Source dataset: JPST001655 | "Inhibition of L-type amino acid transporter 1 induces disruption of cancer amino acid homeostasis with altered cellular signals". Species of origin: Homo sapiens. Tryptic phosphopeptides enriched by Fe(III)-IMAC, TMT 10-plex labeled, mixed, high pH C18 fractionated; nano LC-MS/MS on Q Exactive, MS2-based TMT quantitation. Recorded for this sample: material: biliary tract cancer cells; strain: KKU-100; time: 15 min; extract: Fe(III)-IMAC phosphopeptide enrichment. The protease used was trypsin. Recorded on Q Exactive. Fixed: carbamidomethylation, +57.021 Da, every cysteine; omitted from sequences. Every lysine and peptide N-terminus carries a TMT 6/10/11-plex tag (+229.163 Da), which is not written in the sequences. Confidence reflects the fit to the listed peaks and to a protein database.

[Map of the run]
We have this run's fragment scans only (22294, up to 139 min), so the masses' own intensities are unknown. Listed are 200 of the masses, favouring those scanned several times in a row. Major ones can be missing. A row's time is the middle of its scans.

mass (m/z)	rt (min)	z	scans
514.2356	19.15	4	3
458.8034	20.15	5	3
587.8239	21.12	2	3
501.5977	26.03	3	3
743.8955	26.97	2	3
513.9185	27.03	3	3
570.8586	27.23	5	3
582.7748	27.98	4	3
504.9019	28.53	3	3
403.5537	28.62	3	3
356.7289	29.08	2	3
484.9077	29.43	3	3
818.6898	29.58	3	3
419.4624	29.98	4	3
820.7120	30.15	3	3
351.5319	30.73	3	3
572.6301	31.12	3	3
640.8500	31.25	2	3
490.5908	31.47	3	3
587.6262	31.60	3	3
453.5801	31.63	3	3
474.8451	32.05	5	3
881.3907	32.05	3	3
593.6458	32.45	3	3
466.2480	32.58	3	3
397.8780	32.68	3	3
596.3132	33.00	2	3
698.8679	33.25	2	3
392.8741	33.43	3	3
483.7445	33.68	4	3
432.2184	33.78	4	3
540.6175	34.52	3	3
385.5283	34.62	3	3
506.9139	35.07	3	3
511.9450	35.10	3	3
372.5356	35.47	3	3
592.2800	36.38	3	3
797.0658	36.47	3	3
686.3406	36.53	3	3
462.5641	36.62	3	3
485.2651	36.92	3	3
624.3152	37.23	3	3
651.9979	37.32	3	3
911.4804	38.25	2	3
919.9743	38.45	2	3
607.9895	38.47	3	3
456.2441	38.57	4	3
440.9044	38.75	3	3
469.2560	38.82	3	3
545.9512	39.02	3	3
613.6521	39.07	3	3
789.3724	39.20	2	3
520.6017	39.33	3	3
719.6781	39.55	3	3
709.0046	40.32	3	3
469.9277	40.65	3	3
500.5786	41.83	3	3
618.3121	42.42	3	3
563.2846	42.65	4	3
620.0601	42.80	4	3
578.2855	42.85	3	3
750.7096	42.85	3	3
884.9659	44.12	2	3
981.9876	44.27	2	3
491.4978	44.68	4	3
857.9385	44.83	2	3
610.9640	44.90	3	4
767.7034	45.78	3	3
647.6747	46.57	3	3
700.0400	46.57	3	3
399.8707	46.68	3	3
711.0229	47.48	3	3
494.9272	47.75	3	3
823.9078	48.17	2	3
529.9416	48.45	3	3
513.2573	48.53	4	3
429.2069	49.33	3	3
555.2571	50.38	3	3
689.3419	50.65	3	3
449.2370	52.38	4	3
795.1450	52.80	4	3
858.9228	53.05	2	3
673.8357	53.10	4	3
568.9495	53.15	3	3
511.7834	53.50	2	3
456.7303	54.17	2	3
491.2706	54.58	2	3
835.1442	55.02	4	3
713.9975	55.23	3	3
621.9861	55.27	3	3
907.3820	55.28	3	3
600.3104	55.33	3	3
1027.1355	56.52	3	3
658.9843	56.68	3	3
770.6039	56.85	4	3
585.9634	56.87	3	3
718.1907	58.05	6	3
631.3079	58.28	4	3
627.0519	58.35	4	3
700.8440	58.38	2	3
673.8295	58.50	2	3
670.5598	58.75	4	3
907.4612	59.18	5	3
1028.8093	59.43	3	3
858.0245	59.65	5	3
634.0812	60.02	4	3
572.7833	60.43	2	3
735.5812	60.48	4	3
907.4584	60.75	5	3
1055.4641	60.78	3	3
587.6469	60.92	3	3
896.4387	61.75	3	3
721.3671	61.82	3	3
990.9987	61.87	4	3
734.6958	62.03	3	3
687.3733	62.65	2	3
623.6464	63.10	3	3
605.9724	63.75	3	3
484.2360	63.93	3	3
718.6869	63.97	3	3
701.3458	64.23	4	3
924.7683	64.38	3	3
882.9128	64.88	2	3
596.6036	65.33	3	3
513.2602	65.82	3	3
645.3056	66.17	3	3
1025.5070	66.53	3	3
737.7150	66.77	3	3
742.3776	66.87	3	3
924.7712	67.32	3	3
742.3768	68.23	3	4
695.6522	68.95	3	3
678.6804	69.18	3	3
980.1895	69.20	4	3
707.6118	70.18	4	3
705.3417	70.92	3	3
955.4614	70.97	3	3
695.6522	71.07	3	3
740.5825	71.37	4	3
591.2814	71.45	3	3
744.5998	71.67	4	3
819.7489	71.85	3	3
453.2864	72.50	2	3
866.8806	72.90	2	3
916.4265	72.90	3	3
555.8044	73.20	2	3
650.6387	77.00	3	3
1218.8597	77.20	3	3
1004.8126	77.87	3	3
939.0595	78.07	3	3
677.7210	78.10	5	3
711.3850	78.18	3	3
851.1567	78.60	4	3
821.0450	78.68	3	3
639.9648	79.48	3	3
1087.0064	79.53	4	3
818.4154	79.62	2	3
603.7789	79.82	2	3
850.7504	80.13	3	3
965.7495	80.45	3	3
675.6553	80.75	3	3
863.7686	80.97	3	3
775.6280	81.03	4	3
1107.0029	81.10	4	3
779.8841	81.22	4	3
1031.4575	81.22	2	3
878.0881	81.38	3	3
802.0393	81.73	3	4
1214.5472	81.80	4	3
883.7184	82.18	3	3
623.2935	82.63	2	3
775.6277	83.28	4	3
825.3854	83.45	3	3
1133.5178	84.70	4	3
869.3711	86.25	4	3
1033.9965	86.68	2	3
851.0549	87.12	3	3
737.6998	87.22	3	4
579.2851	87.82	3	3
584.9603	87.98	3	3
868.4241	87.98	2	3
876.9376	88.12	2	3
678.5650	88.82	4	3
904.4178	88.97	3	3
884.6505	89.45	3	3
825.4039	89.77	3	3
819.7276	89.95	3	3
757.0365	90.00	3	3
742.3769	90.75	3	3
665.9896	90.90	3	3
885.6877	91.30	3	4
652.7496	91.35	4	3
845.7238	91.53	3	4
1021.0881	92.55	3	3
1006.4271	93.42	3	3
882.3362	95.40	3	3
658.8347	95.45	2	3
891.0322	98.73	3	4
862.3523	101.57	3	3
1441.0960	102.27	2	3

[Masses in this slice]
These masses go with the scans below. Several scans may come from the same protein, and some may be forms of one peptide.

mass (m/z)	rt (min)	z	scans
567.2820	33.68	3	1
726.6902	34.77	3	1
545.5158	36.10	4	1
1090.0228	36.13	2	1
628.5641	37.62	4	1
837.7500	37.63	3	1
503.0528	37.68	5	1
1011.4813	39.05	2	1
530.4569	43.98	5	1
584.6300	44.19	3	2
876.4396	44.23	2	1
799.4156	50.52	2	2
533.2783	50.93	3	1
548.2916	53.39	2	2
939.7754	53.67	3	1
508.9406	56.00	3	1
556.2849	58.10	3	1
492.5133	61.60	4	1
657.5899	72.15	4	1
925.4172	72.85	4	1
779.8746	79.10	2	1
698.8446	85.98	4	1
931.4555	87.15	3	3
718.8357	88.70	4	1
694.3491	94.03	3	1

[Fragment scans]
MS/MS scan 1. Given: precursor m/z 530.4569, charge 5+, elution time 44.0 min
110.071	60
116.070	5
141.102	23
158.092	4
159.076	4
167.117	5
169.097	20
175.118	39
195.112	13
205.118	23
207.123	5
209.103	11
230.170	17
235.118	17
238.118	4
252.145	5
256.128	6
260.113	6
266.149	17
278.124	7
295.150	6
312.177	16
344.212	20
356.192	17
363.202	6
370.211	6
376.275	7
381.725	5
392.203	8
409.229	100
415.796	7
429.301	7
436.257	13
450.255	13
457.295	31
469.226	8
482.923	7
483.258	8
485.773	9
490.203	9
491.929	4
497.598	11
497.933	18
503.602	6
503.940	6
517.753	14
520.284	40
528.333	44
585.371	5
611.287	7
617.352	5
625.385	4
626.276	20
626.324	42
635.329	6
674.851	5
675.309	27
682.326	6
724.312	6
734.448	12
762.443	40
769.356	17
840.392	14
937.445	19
Fragment matches:
ion	m/z
y_1 +R	175.12
y_2 +H	312.18
y_3 +P	409.23
y_3^2+	205.12
y_5 +SD	611.29
y_6 +A	682.33
y_7 +S	769.36
y_8 +A	840.39
y_9 +P	937.45
y_9^2+	469.23
y_10^2+ +P	517.75
b_1 +N	344.21
b_2 +L	457.30
b_3 +A	528.33
b_4 +P	625.39
b_5 +H	762.44
b_5^2+	381.73
b_6^2+ +H	450.26
b_7^2+ +A	485.77
b_10^2+ +S(+79.97)PD	675.31
y_1-NH3	158.09
y_2-NH3	295.15
y_3-NH3	392.20
b_8-H3PO4^2+	520.28
b_10-H3PO4^2+	626.32
b_11-H3PO4^2+	674.85
a_2	429.30
a_5	734.45
internal AP-CO	141.10
internal AS	159.08
internal PP-CO	167.12
internal AP	169.10
internal PP	195.11
internal PH-CO	207.12
internal HA	209.10
internal PH	235.12
internal PAS-H2O	238.12
internal PAS	256.13
internal PPA	266.15
internal PPAP	363.20
imm. H	110.07
intact tag	230.17
Best match: NLAPHHAS(+79.97)PDPPAPPASASDPHR
ID confidence: very strong

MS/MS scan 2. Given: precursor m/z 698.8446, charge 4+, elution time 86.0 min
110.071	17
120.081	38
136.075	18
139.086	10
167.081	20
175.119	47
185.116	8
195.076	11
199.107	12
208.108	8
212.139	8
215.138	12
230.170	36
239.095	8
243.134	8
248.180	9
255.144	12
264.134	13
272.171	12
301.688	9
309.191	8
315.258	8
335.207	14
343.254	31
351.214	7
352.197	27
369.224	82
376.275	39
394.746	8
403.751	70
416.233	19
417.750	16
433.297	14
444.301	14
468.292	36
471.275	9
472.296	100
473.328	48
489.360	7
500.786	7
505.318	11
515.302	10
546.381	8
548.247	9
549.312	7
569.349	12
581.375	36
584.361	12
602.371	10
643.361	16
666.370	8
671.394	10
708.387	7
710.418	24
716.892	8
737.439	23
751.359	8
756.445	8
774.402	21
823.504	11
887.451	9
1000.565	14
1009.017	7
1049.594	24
Fragment matches:
ion	m/z
y_1 +R	175.12
y_2 +P	272.17
y_3 +P	369.22
y_3^2+	185.12
y_4 +V	468.29
y_5 +L	581.38
y_6 +E	710.42
y_7 +L	823.50
y_9 +PE	1049.59
b_1 +L	343.25
b_2 +E	472.30
b_3 +P	569.35
y_2-NH3	255.14
y_3-H2O	351.21
y_3-NH3	352.20
b_5-H3PO4	737.44
a_1	315.26
a_2	444.30
internal EL-CO	215.14
internal EL	243.13
internal PPHTD	548.25
imm. H	110.07
intact tag	230.17
Best match: LEPVS(+79.97)PPS(+79.97)PPHTDPELELVPPR
ID confidence: strong
Competing matches: LEPVS(+79.97)PPSPPHT(+79.97)DPELELVPPR [very weak]
Same sequence; the site is what is uncertain.

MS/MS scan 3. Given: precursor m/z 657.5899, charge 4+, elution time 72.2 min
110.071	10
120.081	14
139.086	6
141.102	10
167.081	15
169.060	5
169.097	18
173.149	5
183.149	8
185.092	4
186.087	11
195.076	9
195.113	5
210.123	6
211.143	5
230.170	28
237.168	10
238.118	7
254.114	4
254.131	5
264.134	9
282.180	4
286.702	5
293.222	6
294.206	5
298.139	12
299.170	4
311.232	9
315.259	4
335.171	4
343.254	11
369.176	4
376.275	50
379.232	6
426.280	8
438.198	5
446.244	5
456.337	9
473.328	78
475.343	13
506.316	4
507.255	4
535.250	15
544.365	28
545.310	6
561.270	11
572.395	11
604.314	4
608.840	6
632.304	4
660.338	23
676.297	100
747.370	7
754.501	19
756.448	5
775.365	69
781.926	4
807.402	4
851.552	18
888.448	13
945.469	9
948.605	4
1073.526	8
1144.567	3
Fragment matches:
ion	m/z
y_1 +K	376.28
y_2 +P	473.33
y_2^2+	237.17
y_3 +A	544.37
y_5 +PI	754.50
y_6 +P	851.55
y_6^2+	426.28
y_7 +P	948.61
b_2 +TD	446.24
b_3 +D	561.27
b_4 +D	676.30
b_5 +V	775.37
b_6 +I	888.45
b_7 +G	945.47
b_8 +Q	1073.53
b_9 +A	1144.57
a_5	747.37
internal AP-CO	141.10
internal AP	169.10
internal PI-CO	183.15
internal GQ	186.09
internal PP	195.11
internal PI	211.14
internal PIA	282.18
internal PAE	298.14
internal IGQ	299.17
internal APAE	369.18
internal PPIA	379.23
intact tag	230.17
Best match: TDDDVIGQAPAEAS(+79.97)PPPIAPK
ID confidence: very strong

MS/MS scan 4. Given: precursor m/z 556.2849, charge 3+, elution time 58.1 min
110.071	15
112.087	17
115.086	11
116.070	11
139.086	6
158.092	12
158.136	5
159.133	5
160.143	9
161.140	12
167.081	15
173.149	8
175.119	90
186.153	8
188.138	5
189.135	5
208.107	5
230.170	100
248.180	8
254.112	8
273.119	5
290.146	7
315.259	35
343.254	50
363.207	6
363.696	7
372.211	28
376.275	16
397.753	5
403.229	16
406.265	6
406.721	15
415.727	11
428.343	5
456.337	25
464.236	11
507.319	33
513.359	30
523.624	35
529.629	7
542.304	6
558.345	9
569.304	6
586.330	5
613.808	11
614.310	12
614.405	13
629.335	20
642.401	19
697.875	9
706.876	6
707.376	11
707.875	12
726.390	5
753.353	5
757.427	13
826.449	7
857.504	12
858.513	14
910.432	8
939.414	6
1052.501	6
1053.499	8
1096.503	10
Fragment matches:
ion	m/z
y_1 +R	175.12
y_2 +D	290.15
y_3 +L	403.23
y_6^2+ +PSR	372.21
b_1 +I	343.25
b_2 +I	456.34
b_3 +G	513.36
b_4 +E	642.40
b_5 +D	757.43
y_1-NH3	158.09
y_2-NH3	273.12
y_4-NH3	542.30
y_5-NH3	629.34
y_6-NH3	726.39
y_6-H2O^2+	363.21
y_6-NH3^2+	363.70
y_7-H3PO4^2+	406.72
y_8-H3PO4^2+	464.24
y_11-H3PO4^2+	613.81
b_6-H3PO4	826.45
b_11-H3PO4^2+	697.88
a_1	315.26
a_2	428.34
a_4	614.41
precursor-H3PO4^3+	523.62
internal PSRLD	569.30
imm. R-NH3	112.09
intact tag	230.17
y_11-H3PO4^2+ isotope	614.31
Best match: IIGEDS(+79.97)PSRLDR
ID confidence: very strong

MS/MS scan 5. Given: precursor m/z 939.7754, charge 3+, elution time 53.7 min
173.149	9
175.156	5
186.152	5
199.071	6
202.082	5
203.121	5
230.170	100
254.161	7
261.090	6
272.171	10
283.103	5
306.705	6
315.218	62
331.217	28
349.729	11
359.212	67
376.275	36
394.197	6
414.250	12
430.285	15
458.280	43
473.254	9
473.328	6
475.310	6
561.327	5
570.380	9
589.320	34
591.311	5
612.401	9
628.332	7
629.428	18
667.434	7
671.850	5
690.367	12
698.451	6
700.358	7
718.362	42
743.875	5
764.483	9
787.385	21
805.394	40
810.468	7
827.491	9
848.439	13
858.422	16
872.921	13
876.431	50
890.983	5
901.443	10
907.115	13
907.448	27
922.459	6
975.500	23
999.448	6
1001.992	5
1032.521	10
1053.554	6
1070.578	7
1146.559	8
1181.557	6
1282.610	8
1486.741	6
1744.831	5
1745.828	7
Fragment matches:
ion	m/z
y_1 +K	376.28
y_3 +PR	629.43
y_3^2+	315.22
b_1 +E	359.21
b_2 +V	458.28
b_3 +M	589.32
b_4 +E	718.36
b_5 +S	805.39
b_6 +A	876.43
b_7 +V	975.50
b_8 +G	1032.52
b_9 +N	1146.56
y_3-NH3	612.40
y_3-NH3^2+	306.71
y_4-H3PO4	698.45
y_4-H3PO4^2+	349.73
y_5-H3PO4	827.49
y_5-H3PO4^2+	414.25
y_7-H3PO4	1070.58
y_9-H3PO4^2+	628.33
y_10-H3PO4^2+	671.85
y_12-H3PO4	1486.74
y_12-H3PO4^2+	743.88
y_15-H3PO4	1744.83
y_15-H3PO4^2+	872.92
y_16-H3PO4^2+	922.46
b_4-H2O	700.36
b_5-H2O	787.39
b_6-H2O	858.42
a_1	331.22
a_2	430.29
a_3	561.33
a_4	690.37
a_6	848.44
precursor-H3PO4^3+	907.12
internal NS	202.08
internal PR	254.16
internal ME	261.09
intact tag	230.17
precursor-H3PO4^3+ isotope	907.45
y_15-H3PO4 isotope	1745.83
Best match: EVMESAVGNSSGSGQNEES(+79.97)PRK
ID confidence: very strong

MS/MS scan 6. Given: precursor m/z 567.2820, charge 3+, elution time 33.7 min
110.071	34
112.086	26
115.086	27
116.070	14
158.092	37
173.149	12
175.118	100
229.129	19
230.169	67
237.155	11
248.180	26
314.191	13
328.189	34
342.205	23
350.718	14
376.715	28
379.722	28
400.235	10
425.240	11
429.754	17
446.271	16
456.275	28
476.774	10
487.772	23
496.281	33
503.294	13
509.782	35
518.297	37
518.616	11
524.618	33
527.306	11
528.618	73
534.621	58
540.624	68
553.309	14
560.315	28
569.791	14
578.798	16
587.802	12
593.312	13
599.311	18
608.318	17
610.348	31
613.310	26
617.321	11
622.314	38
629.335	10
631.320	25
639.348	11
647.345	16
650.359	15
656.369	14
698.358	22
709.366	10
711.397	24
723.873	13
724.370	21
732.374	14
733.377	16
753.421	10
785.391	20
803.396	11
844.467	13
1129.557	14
Fragment matches:
ion	m/z
y_1 +R	175.12
y_4 +SIA	446.27
y_5 +G	503.29
y_6 +G	560.32
y_7 +S	647.35
b_2^2+ +SR	237.16
b_4^2+ +PG	314.19
b_6^2+ +TA	400.24
y_1-NH3	158.09
y_2-NH3	229.13
y_7-H2O	629.34
y_9-H3PO4	803.40
y_13-H3PO4	1129.56
b_2-NH3	456.28
b_4-NH3	610.35
b_5-NH3	711.40
b_11-H3PO4^2+	578.80
b_12-H3PO4^2+	622.31
precursor-H3PO4^3+	534.62
imm. R-NH3	112.09
intact tag	230.17
Best match: SRPGTASS(+79.97)SGGSIAR
ID confidence: moderate
Competing matches: SRPGTAS(+79.97)SSGGSIAR [very weak]; SRPGTASSS(+79.97)GGSIAR [very weak]
Same sequence; the site is what is uncertain.

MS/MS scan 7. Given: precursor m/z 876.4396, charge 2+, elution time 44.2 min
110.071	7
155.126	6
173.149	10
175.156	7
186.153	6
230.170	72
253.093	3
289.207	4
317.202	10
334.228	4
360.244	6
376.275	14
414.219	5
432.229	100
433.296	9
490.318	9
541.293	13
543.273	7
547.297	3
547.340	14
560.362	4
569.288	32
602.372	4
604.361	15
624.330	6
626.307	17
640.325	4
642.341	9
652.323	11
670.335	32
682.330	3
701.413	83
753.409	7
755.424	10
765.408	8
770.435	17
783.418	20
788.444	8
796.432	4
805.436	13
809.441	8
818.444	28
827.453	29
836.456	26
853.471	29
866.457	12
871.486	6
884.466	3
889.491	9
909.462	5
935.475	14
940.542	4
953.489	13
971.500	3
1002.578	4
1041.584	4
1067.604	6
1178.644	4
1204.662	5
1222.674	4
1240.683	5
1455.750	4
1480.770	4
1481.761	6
Fragment matches:
ion	m/z
y_1 +K	376.28
y_2 +G	433.30
y_3 +G	490.32
y_4 +G	547.34
y_5 +G	604.36
y_6 +P	701.41
b_1 +S	317.20
b_2 +D	432.23
b_3 +H	569.29
b_4 +T	670.34
b_5 +L	783.42
b_6 +T	884.47
y_7-H3PO4	770.44
y_8-H3PO4	871.49
y_11-H3PO4	1222.67
b_2-H2O	414.22
b_4-H2O	652.32
b_5-H2O	765.41
b_6-H2O	866.46
b_7-H3PO4	953.49
a_1	289.21
a_3	541.29
a_4	642.34
a_5	755.42
precursor-H3PO4^2+	827.45
internal DH	253.09
imm. H	110.07
intact tag	230.17
Best match: SDHTLTS(+79.97)PGGGGK
ID confidence: strong

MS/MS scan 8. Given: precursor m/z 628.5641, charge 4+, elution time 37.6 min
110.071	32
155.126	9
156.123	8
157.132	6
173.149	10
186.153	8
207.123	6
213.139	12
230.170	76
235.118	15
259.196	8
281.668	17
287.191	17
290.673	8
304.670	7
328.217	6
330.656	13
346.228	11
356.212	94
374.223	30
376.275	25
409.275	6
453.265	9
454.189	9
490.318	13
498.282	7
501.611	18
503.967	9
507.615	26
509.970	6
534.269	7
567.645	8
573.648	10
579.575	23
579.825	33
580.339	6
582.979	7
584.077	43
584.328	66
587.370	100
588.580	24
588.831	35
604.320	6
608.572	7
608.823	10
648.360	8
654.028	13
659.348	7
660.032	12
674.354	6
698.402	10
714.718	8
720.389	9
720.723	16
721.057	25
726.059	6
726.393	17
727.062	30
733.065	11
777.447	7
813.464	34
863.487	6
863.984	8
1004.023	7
Fragment matches:
ion	m/z
y_1 +K	376.28
y_2 +N	490.32
y_3 +P	587.37
y_5 +PE	813.46
b_1 +G	287.19
b_2 +S(+79.97)	454.19
y_4-H2O	698.40
y_12-H3PO4^2+	863.49
b_2-H3PO4	356.21
b_3-H3PO4	453.27
a_1	259.20
imm. H	110.07
intact tag	230.17
y_12-H3PO4^2+ isotope	863.98
Best match: GS(+79.97)PHSEGGKRS(+79.97)PEPNK
ID confidence: moderate
Competing matches: GS(+79.97)PHS(+79.97)EGGKRSPEPNK [very weak]
Same sequence; the site is what is uncertain.

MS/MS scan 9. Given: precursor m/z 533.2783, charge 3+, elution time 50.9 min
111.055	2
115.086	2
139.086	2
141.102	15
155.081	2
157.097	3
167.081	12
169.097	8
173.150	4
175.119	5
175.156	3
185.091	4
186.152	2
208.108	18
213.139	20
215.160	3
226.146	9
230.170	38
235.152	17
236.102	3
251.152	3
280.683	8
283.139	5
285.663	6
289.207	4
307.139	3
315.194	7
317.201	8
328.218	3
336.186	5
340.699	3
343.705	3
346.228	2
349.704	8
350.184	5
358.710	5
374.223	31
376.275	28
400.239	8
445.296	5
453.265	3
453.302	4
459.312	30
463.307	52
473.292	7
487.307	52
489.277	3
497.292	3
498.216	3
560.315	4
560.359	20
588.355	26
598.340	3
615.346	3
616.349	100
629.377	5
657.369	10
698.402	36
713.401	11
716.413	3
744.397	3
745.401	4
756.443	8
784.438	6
Fragment matches:
ion	m/z
y_1 +K	376.28
y_2 +S	463.31
y_3 +P	560.36
y_3^2+	280.68
b_1 +S	317.20
b_2 +G	374.22
b_3 +L	487.31
b_4 +E	616.35
b_5 +P	713.40
b_6 +A	784.44
y_2-H2O	445.30
y_4-H3PO4	629.38
y_4-H3PO4^2+	315.19
y_5-H3PO4	716.41
y_5-H3PO4^2+	358.71
b_4-H2O	598.34
a_1	289.21
a_2	346.23
a_3	459.31
a_4	588.36
a_6	756.44
internal PA-CO	141.10
internal PS-CO	157.10
internal PS-H2O	167.08
internal PA	169.10
internal PS	185.09
intact tag	230.17
Best match: SGLEPASS(+79.97)PSK
ID confidence: very strong

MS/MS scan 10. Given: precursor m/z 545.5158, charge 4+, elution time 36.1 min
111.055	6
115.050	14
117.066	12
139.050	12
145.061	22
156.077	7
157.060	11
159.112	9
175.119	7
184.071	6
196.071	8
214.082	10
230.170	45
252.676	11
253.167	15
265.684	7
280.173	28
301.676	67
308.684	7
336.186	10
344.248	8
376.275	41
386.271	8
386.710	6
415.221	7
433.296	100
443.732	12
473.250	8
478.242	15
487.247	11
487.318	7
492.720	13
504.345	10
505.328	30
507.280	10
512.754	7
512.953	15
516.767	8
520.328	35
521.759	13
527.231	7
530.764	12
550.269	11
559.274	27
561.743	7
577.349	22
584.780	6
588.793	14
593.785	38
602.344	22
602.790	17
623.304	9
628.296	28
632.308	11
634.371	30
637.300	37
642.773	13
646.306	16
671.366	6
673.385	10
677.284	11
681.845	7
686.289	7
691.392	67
Fragment matches:
ion	m/z
y_1 +K	376.28
y_2 +G	433.30
y_3 +S	520.33
y_4 +G	577.35
y_5 +G	634.37
y_6 +G	691.39
b_1 +R	386.27
b_2 +T	487.32
b_3 +N(+0.98)	602.34
b_3^2+	301.68
b_7^2+	492.72
y_4-H2O^2+	280.17
y_5-H2O^2+	308.68
y_6-H2O	673.39
b_4-H3PO4	671.37
b_4-H3PO4^2+	336.19
b_5-H3PO4^2+	386.71
b_6-H3PO4^2+	415.22
b_7-H3PO4^2+	443.73
b_8-H3PO4^2+	487.25
b_8-H2O^2+	527.23
b_9-H3PO4^2+	530.76
b_10-H3PO4^2+	559.27
b_11-H3PO4^2+	602.79
b_11-H2O^2+	642.77
b_12-H3PO4^2+	646.31
b_12-H2O^2+	686.29
internal GG	115.05
internal GS-CO	117.07
internal GS	145.06
intact tag	230.17
Best match: RTN(+0.98)S(+79.97)TGGSSGSSVGGGSGK
ID confidence: strong

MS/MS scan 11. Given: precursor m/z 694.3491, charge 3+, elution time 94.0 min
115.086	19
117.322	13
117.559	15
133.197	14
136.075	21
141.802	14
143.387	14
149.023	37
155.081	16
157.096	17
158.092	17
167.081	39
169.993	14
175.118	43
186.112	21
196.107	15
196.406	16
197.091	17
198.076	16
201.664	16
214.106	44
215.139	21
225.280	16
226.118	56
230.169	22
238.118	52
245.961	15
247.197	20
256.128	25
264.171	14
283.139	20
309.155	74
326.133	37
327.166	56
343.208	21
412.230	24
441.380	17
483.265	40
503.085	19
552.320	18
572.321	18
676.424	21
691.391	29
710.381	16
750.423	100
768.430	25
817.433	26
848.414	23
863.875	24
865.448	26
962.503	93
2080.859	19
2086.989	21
Fragment matches: none
Best match: unknown

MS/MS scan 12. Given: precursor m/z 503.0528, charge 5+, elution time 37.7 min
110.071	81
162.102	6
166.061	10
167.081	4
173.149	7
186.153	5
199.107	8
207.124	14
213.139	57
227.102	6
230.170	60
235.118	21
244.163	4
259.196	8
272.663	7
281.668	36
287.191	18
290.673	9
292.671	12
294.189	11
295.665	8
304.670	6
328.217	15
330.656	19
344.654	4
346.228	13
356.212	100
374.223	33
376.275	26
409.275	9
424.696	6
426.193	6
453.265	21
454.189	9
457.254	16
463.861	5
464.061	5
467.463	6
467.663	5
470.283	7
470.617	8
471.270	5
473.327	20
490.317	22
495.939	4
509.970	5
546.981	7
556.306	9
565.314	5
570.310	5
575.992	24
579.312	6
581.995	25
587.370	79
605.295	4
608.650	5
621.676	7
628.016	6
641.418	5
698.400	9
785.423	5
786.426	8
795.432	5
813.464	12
Fragment matches:
ion	m/z
y_1 +K	376.28
y_2 +N	490.32
y_3 +P	587.37
y_3^2+	294.19
y_5 +PE	813.46
y_12^3+	608.65
b_1 +G	287.19
b_2 +S(+79.97)	454.19
b_4^2+ +PH	344.65
y_4-H2O	698.40
y_10-H2O^2+	795.43
b_2-H3PO4	356.21
b_3-H3PO4	453.27
b_4-H3PO4^2+	295.67
a_1	259.20
a_2	426.19
internal PE-CO	199.11
internal PH-CO	207.12
internal PE	227.10
internal PH	235.12
imm. H	110.07
intact tag	230.17
Best match: GS(+79.97)PHSEGGKRS(+79.97)PEPNK
ID confidence: moderate
Competing matches: GS(+79.97)PHS(+79.97)EGGKRSPEPNK [very weak]; GSPHS(+79.97)EGGKRS(+79.97)PEPNK [very weak]
Same sequence; the site is what is uncertain.

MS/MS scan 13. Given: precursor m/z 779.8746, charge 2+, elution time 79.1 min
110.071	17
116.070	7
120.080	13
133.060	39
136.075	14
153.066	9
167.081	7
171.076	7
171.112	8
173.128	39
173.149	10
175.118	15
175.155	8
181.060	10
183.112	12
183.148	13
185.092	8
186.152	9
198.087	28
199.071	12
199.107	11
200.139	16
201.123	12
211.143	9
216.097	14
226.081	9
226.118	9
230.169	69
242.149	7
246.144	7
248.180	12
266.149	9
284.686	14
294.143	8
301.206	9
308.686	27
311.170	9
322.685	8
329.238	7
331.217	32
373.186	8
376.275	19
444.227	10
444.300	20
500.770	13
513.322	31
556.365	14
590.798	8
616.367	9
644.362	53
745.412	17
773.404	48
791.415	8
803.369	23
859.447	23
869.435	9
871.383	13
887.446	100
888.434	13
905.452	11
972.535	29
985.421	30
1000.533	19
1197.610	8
Fragment matches:
ion	m/z
y_1 +N	133.06
y_2 +L	246.14
b_1 +T	331.22
b_2 +L	444.30
b_5 +S(+79.97)ME	871.38
b_6 +N	985.42
b_3-H3PO4	513.32
b_4-H3PO4	644.36
b_5-H3PO4	773.40
b_6-H3PO4	887.45
b_7-H3PO4	1000.53
intact tag	230.17
Best match: TLS(+79.97)MENIQSLN
ID confidence: very strong

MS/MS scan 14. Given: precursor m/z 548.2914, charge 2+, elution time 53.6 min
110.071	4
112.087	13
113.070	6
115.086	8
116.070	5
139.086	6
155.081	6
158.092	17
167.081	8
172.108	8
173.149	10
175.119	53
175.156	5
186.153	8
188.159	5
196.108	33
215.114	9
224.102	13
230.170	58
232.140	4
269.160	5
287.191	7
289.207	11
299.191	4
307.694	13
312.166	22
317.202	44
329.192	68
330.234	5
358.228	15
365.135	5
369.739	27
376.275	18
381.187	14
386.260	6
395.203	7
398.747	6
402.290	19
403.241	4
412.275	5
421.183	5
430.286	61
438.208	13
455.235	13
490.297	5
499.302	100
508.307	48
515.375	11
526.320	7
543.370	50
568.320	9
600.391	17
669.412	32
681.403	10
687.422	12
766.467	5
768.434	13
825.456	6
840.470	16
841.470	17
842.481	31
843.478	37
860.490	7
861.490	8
Fragment matches:
ion	m/z
y_1 +R	175.12
y_2 +G	232.14
y_3 +P	329.19
b_1 +S	317.20
b_2 +L	430.29
b_3 +I	543.37
b_4 +G	600.39
y_1-NH3	158.09
y_2-NH3	215.11
y_3-NH3	312.17
y_5-H3PO4	455.24
y_6-H3PO4	568.32
y_7-H3PO4	681.40
y_7-H2O^2+	381.19
b_2-H2O	412.28
b_5-H3PO4	669.41
b_6-H3PO4	766.47
a_1	289.21
a_2	402.29
a_3	515.38
precursor-H3PO4^2+	499.30
internal PG	155.08
imm. R-NH3	112.09
intact tag	230.17
Best match: SLIGS(+79.97)PGR
ID confidence: very strong

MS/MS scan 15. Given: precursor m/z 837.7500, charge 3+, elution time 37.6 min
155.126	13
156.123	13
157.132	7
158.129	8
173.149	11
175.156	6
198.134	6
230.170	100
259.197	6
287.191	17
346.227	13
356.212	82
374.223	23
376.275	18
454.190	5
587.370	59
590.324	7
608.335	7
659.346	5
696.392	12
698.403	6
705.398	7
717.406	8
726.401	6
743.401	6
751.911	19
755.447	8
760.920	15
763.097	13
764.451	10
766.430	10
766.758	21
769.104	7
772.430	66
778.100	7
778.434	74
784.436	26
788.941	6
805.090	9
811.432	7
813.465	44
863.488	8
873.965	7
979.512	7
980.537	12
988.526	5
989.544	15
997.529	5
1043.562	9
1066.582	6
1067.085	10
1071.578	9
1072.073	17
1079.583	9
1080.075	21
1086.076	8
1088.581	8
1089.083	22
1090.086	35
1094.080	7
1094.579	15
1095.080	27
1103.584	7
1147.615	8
Fragment matches:
ion	m/z
y_1 +K	376.28
y_3 +PN	587.37
y_5 +PE	813.47
b_1 +G	287.19
b_2 +S(+79.97)	454.19
y_4-H2O	698.40
y_10-H3PO4^2+	755.45
y_12-H3PO4^2+	863.49
y_14-H3PO4^2+	980.54
b_2-H3PO4	356.21
b_4-H3PO4	590.32
b_10-H3PO4^2+	717.41
a_1	259.20
precursor-H3PO4^3+	805.09
intact tag	230.17
Best match: GS(+79.97)PHSEGGKRS(+79.97)PEPNK
ID confidence: strong
Competing matches: GSPHS(+79.97)EGGKRS(+79.97)PEPNK [very weak]
Same sequence; the site is what is uncertain.

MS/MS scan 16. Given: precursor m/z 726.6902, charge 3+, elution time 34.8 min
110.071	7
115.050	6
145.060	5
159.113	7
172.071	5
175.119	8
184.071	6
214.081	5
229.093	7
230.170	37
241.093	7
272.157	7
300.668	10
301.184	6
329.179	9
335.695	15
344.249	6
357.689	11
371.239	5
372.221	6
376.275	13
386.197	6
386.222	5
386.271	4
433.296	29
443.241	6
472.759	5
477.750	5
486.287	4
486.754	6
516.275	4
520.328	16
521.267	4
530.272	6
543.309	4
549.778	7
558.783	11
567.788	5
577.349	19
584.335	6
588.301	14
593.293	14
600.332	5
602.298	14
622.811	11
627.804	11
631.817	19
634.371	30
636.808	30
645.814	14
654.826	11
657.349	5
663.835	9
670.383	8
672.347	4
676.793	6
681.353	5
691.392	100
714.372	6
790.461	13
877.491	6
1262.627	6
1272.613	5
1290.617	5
Against scan 10, this peptide measures about 0.99 Da lighter. Shared peaks include that scan's b_1, y_1, y_2, y_3, y_4, y_5 and y_6. Shifted by that mass, divided by the ion's charge: that scan's b_3^2+ to 301.18.
Fragment matches:
ion	m/z
y_1 +K	376.28
y_2 +G	433.30
y_3 +S	520.33
y_4 +G	577.35
y_5 +G	634.37
y_6 +G	691.39
y_7 +V	790.46
y_8 +S	877.49
b_1 +R	386.27
b_3^2+ +TN	301.18
b_3-NH3	584.34
b_4-H3PO4	670.38
b_4-H3PO4^2+	335.70
b_5-H3PO4^2+	386.22
b_7-H3PO4^2+	443.24
b_8-H3PO4^2+	486.75
b_9-H3PO4^2+	530.27
b_10-H3PO4^2+	558.78
b_11-H3PO4^2+	602.30
b_12-H3PO4	1290.62
b_12-H3PO4^2+	645.81
internal GG	115.05
internal GS	145.06
internal GGG	172.07
intact tag	230.17
Best match: RTNS(+79.97)TGGSSGSSVGGGSGK
ID confidence: strong

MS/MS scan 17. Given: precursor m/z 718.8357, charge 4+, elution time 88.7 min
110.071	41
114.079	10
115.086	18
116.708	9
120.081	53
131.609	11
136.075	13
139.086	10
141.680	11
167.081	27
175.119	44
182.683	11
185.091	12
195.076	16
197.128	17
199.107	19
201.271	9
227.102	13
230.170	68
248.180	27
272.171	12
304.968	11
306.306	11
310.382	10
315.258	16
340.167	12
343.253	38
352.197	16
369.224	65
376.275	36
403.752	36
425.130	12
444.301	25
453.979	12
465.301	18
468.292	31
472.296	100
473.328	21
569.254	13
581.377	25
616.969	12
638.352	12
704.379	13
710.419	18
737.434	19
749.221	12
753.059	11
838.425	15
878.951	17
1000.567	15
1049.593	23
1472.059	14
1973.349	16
Compared with scan 2, the neutral mass is about 79.96 Da heavier. Recurring here: that scan's b_2, y_1, y_2, y_3, y_4, y_5, y_6 and y_9.
Fragment matches:
ion	m/z
y_1 +R	175.12
y_2 +P	272.17
y_3 +P	369.22
y_4 +V	468.29
y_5 +L	581.38
y_6 +E	710.42
y_9 +PEL	1049.59
b_1 +L	343.25
b_2 +E	472.30
y_3-NH3	352.20
b_5-H3PO4	737.43
a_1	315.26
a_2	444.30
internal PV	197.13
internal EP-CO	199.11
internal EP	227.10
imm. H	110.07
intact tag	230.17
Best match: LEPVS(+79.97)PPS(+79.97)PPHT(+79.97)DPELELVPPR
ID confidence: strong

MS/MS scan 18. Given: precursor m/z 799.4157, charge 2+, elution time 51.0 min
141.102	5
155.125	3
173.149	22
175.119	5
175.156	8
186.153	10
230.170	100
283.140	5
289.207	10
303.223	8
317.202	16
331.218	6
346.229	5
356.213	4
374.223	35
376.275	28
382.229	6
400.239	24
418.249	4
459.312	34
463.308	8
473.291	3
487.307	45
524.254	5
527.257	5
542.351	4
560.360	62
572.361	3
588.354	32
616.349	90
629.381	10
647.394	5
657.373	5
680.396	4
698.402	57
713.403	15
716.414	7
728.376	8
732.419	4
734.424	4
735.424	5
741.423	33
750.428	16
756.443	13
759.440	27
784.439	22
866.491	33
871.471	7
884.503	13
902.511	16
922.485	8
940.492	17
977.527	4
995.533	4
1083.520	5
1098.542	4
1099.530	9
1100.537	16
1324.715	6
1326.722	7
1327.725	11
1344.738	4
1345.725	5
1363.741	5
The same neutral mass as scan 9, at another charge and at about the same time. Shared peaks include scan 9's b_2, b_3, b_4, b_5, b_6, y_1, y_2 and y_3.
Fragment matches:
ion	m/z
y_1 +K	376.28
y_2 +S	463.31
y_3 +P	560.36
b_1 +S	317.20
b_2 +G	374.22
b_3 +L	487.31
b_4 +E	616.35
b_5 +P	713.40
b_6 +A	784.44
b_7 +S	871.47
y_3-H2O	542.35
y_4-H3PO4	629.38
y_5-H3PO4	716.41
y_7-H3PO4	884.50
b_2-H2O	356.21
b_8-H3PO4	940.49
a_1	289.21
a_2	346.23
a_3	459.31
a_4	588.35
a_6	756.44
precursor-H3PO4^2+	750.43
intact tag	230.17
Best match: SGLEPASS(+79.97)PSK
ID confidence: strong

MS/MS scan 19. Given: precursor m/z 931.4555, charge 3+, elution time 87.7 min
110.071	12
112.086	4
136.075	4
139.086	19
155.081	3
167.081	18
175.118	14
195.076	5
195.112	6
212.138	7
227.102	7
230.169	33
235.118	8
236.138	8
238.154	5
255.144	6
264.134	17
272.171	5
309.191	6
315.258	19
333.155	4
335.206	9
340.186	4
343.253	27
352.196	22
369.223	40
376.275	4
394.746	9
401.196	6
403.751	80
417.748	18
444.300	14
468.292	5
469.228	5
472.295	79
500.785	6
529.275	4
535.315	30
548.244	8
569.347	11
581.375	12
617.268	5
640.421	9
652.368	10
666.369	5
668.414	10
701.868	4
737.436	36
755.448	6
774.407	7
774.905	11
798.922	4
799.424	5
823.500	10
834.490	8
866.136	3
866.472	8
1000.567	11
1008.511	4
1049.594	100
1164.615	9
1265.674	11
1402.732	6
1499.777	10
Same neutral mass as scan 2, at another charge, but 2 min later. The peaks in common include that scan's b_3, y_1, y_2, y_3, y_4, y_5, y_7 and y_9.
Fragment matches:
ion	m/z
y_1 +R	175.12
y_2 +P	272.17
y_3 +P	369.22
y_4 +V	468.29
y_5 +L	581.38
y_7 +LE	823.50
y_9 +PE	1049.59
y_10 +D	1164.62
y_11 +T	1265.67
y_12 +H	1402.73
y_12^2+	701.87
y_13 +P	1499.78
y_14^2+ +P	798.92
b_1 +L	343.25
b_2 +E	472.30
b_3 +P	569.35
b_4 +V	668.41
y_2-NH3	255.14
y_3-NH3	352.20
b_5-H3PO4	737.44
b_6-H3PO4	834.49
a_1	315.26
a_2	444.30
a_4	640.42
internal PP	195.11
internal EP	227.10
internal PH	235.12
internal PEL	340.19
internal PELE	469.23
internal PPHTD	548.24
imm. H	110.07
imm. R-NH3	112.09
intact tag	230.17
y_14^2+ isotope	799.42
Best match: LEPVS(+79.97)PPS(+79.97)PPHTDPELELVPPR
ID confidence: very strong

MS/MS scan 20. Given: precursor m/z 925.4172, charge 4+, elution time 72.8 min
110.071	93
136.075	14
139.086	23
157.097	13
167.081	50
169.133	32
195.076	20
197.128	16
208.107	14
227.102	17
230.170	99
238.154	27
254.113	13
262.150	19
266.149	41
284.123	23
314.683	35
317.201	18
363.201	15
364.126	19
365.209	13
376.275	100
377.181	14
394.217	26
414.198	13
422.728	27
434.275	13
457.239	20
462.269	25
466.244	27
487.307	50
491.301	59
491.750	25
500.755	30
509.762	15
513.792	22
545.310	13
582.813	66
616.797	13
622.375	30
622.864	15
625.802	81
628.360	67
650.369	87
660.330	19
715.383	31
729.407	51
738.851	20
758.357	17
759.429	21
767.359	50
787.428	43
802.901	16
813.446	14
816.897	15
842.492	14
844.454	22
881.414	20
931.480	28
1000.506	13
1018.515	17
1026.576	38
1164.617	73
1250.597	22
Fragment matches:
ion	m/z
y_1 +K	376.28
y_2 +D	491.30
y_3 +H	628.36
y_3^2+	314.68
y_4 +T	729.41
y_4^2+	365.21
y_5 +L	842.49
y_7 +PS	1026.58
y_7^2+	513.79
b_1 +S	317.20
b_3 +LG	487.31
b_4 +Y	650.37
b_5 +H	787.43
b_5^2+	394.22
b_6 +G	844.45
b_6^2+	422.73
b_7 +S	931.48
b_7^2+	466.24
b_8 +S	1018.52
b_8^2+	509.76
b_7-H2O^2+	457.24
b_8-H2O	1000.51
b_8-H2O^2+	500.76
b_10-H3PO4	1250.60
b_10-H3PO4^2+	625.80
b_12-H3PO4^2+	738.85
b_13-H3PO4^2+	767.36
b_14-H3PO4^2+	816.90
b_15-H3PO4^2+	881.41
a_4	622.38
a_5	759.43
internal GV	157.10
internal PV-CO	169.13
internal PV	197.13
internal PE	227.10
internal PEG	284.12
internal PVS(+79.97)	364.13
imm. H	110.07
imm. Y	136.08
intact tag	230.17
Best match: SLGYHGSSYS(+79.97)PEGVEPVS(+79.97)PVSS(+79.97)PSLTHDK
ID confidence: moderate
Competing matches: SLGYHGSSYS(+79.97)PEGVEPVS(+79.97)PVS(+79.97)SPSLTHDK [very weak]
Same sequence; the site is what is uncertain.

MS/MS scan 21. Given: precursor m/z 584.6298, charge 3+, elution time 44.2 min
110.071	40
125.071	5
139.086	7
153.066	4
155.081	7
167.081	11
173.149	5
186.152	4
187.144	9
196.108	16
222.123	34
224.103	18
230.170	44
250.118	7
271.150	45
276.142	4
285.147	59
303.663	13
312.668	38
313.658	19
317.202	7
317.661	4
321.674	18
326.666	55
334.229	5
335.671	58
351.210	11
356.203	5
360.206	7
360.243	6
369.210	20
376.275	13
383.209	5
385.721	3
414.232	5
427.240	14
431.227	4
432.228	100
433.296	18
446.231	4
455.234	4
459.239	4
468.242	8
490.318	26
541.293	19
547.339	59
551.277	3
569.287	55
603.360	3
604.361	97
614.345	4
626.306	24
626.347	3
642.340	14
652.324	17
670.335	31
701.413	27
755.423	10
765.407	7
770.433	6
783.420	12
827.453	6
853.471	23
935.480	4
The same neutral mass as scan 7, at another charge and at about the same time. Recurring here: scan 7's b_4, b_5, y_1, y_2, y_3, y_4, y_5 and y_6.
Fragment matches:
ion	m/z
y_1 +K	376.28
y_2 +G	433.30
y_3 +G	490.32
y_4 +G	547.34
y_5 +G	604.36
y_6 +P	701.41
y_6^2+	351.21
b_1 +S	317.20
b_2 +D	432.23
b_3 +H	569.29
b_3^2+	285.15
b_4 +T	670.34
b_4^2+	335.67
b_5 +L	783.42
y_7-H3PO4	770.43
y_7-H3PO4^2+	385.72
b_3-H2O	551.28
b_3-H2O^2+	276.14
b_4-H2O	652.32
b_4-H2O^2+	326.67
b_5-H2O	765.41
b_5-H2O^2+	383.21
a_3	541.29
a_4	642.34
a_5	755.42
internal PG	155.08
imm. H	110.07
intact tag	230.17
Best match: SDHTLTS(+79.97)PGGGGK
ID confidence: strong

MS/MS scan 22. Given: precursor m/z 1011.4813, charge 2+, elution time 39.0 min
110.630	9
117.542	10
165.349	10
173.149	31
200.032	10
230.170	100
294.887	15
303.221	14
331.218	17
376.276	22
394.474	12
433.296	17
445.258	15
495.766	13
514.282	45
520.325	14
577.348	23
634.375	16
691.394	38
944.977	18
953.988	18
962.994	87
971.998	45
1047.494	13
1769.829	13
Relative to scan 16, this peptide measures about 156.10 Da lighter. The peaks in common include scan 16's y_1, y_2, y_3, y_4, y_5 and y_6.
Fragment matches:
ion	m/z
y_1 +K	376.28
y_2 +G	433.30
y_3 +S	520.33
y_4 +G	577.35
y_5 +G	634.38
y_6 +G	691.39
b_1 +T	331.22
b_2 +N	445.26
b_3-H3PO4	514.28
b_10-H3PO4	1047.49
a_1	303.22
intact tag	230.17
Best match: TNS(+79.97)TGGSSGSSVGGGSGK
ID confidence: strong
Competing matches: TNST(+79.97)GGSSGSSVGGGSGK [very weak]
Same sequence; the site is what is uncertain.

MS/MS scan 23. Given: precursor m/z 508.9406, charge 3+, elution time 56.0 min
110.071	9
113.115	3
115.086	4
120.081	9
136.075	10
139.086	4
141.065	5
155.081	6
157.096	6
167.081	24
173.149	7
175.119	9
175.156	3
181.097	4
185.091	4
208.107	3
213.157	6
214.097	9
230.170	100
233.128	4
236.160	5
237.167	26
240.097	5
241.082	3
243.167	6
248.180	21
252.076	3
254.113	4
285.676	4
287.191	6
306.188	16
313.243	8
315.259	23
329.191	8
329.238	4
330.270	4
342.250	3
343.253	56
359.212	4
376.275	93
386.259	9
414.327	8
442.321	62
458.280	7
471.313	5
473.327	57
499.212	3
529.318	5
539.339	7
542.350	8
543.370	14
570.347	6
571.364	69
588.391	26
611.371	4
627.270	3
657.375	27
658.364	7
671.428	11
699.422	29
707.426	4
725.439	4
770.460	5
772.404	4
Fragment matches:
ion	m/z
y_1 +K	376.28
y_2 +P	473.33
y_2^2+	237.17
b_1 +V	329.24
b_2 +E	458.28
b_3 +A	529.32
b_4 +E	658.36
b_5 +N	772.40
y_3-H3PO4	542.35
intact tag	230.17
Best match: VEAENIS(+79.97)PK
ID confidence: very strong

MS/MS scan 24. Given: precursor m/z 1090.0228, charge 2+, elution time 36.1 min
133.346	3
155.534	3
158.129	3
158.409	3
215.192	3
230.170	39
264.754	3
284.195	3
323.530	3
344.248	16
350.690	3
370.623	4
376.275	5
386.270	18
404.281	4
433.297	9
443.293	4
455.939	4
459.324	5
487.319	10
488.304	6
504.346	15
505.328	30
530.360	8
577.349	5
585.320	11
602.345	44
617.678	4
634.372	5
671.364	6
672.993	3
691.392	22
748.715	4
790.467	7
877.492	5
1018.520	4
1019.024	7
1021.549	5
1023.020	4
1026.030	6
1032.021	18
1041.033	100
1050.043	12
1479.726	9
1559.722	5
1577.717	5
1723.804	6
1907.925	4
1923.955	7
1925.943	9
Same neutral mass as scan 10, at another charge and at about the same time. The peaks in common include that scan's b_1, b_2, b_3, y_1, y_2, y_4, y_5 and y_6.
Fragment matches:
ion	m/z
y_1 +K	376.28
y_2 +G	433.30
y_4 +GS	577.35
y_5 +G	634.37
y_6 +G	691.39
y_7 +V	790.47
y_8 +S	877.49
y_10 +GS	1021.55
b_1 +R	386.27
b_2 +T	487.32
b_3 +N(+0.98)	602.35
y_16-H3PO4	1479.73
b_3-NH3	585.32
b_4-H3PO4	671.36
a_2	459.32
precursor-H3PO4^2+	1041.03
intact tag	230.17
Best match: RTN(+0.98)S(+79.97)TGGSSGSSVGGGSGK
ID confidence: strong

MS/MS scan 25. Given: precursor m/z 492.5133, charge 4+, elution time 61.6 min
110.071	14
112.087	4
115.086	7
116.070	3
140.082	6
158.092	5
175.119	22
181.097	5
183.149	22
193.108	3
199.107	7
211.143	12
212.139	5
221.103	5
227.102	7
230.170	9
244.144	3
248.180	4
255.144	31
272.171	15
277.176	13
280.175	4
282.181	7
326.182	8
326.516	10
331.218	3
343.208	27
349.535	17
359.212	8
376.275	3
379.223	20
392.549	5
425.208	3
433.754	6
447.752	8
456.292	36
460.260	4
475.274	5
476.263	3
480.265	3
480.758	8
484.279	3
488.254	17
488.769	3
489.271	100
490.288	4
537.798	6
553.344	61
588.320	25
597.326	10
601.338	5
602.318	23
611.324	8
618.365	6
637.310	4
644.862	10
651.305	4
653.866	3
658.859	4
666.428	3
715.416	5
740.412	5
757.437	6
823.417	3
Fragment matches:
ion	m/z
y_1 +R	175.12
y_2 +P	272.17
y_3 +A	343.21
y_4 +L	456.29
y_5 +P	553.34
y_5^2+	277.18
y_6 +L	666.43
b_1 +E	359.21
b_2 +E	488.25
b_3 +L	601.34
b_4 +R	757.44
b_4^2+	379.22
b_5^2+ +H	447.75
b_8^2+ +T(+79.97)PE	651.31
y_1-NH3	158.09
y_2-NH3	255.14
y_3-NH3	326.18
b_4-NH3	740.41
b_6-H3PO4^2+	489.27
b_7-H3PO4^2+	537.80
b_8-H3PO4^2+	602.32
b_9-H3PO4^2+	658.86
a_1	331.22
a_2	460.26
internal LP-CO	183.15
internal PE-CO	199.11
internal LP	211.14
internal PE	227.10
internal PLA	282.18
imm. H	110.07
imm. R-NH3	112.09
intact tag	230.17
Best match: EELRHT(+79.97)PELPLAPR
ID confidence: very strong

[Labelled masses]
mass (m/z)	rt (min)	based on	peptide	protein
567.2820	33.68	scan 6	SRPGTASS(+79.97)SGGSIAR (site uncertain)	NCOR2
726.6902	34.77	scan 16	RTNS(+79.97)TGGSSGSSVGGGSGK	ERC1
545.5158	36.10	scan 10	RTN(+0.98)S(+79.97)TGGSSGSSVGGGSGK	ERC1
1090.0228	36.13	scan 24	RTN(+0.98)S(+79.97)TGGSSGSSVGGGSGK	ERC1
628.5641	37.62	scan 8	GS(+79.97)PHSEGGKRS(+79.97)PEPNK (site uncertain)	NCOR2
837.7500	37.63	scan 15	GS(+79.97)PHSEGGKRS(+79.97)PEPNK (site uncertain)	NCOR2
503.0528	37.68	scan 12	GS(+79.97)PHSEGGKRS(+79.97)PEPNK (site uncertain)	NCOR2
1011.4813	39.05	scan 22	TNS(+79.97)TGGSSGSSVGGGSGK (site uncertain)	ERC1
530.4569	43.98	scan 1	NLAPHHAS(+79.97)PDPPAPPASASDPHR	NCOR2
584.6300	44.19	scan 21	SDHTLTS(+79.97)PGGGGK	NCOR2
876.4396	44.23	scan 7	SDHTLTS(+79.97)PGGGGK	NCOR2
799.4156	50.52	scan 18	SGLEPASS(+79.97)PSK	NCOR2
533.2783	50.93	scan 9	SGLEPASS(+79.97)PSK	NCOR2
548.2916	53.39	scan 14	SLIGS(+79.97)PGR	NCOR2
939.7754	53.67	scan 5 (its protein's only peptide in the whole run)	EVMESAVGNSSGSGQNEES(+79.97)PRK	FBXO28 (rests on one peptide)
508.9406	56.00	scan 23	VEAENIS(+79.97)PK	COBLL1
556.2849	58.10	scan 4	IIGEDS(+79.97)PSRLDR	NCOR2
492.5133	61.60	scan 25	EELRHT(+79.97)PELPLAPR	NCOR2
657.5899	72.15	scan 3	TDDDVIGQAPAEAS(+79.97)PPPIAPK	COBLL1
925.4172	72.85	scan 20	SLGYHGSSYS(+79.97)PEGVEPVS(+79.97)PVSS(+79.97)PSLTHDK (site uncertain)	NCOR2
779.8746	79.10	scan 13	TLS(+79.97)MENIQSLN	ERC1 (or a close relative)
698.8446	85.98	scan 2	LEPVS(+79.97)PPS(+79.97)PPHTDPELELVPPR (site uncertain)	NCOR2
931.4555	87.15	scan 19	LEPVS(+79.97)PPS(+79.97)PPHTDPELELVPPR	NCOR2
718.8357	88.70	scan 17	LEPVS(+79.97)PPS(+79.97)PPHT(+79.97)DPELELVPPR	NCOR2
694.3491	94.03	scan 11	not assigned	-

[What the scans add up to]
- Scans 1, 2, 4, 6, 7, 8, 9, 12, 14, 15, 17, 18, 19, 20, 21 and 25: 10 peptides of Nuclear receptor corepressor 2 (NCOR2, Q9Y618). These scans cover residues 145-166, 1246-1257, 1431-1444, 1475-1482, 1510-1524, 1964-1974, 1998-2020, 2037-2065, 2193-2208 and 2387-2399 of its 2514 residues.
- Scans 3 and 23: 2 peptides of Cordon-bleu protein-like 1 (COBLL1, Q53SF7). These scans cover residues 432-440 and 934-954 of its 1128 residues.
- Scans 10, 13, 16, 22 and 24: 3 peptides of ELKS/Rab6-interacting/CAST family member 1 (ERC1, Q8IUD2). These scans cover residues 34-63 of its 1116 residues. 1 of the peptides could also come from a close relative.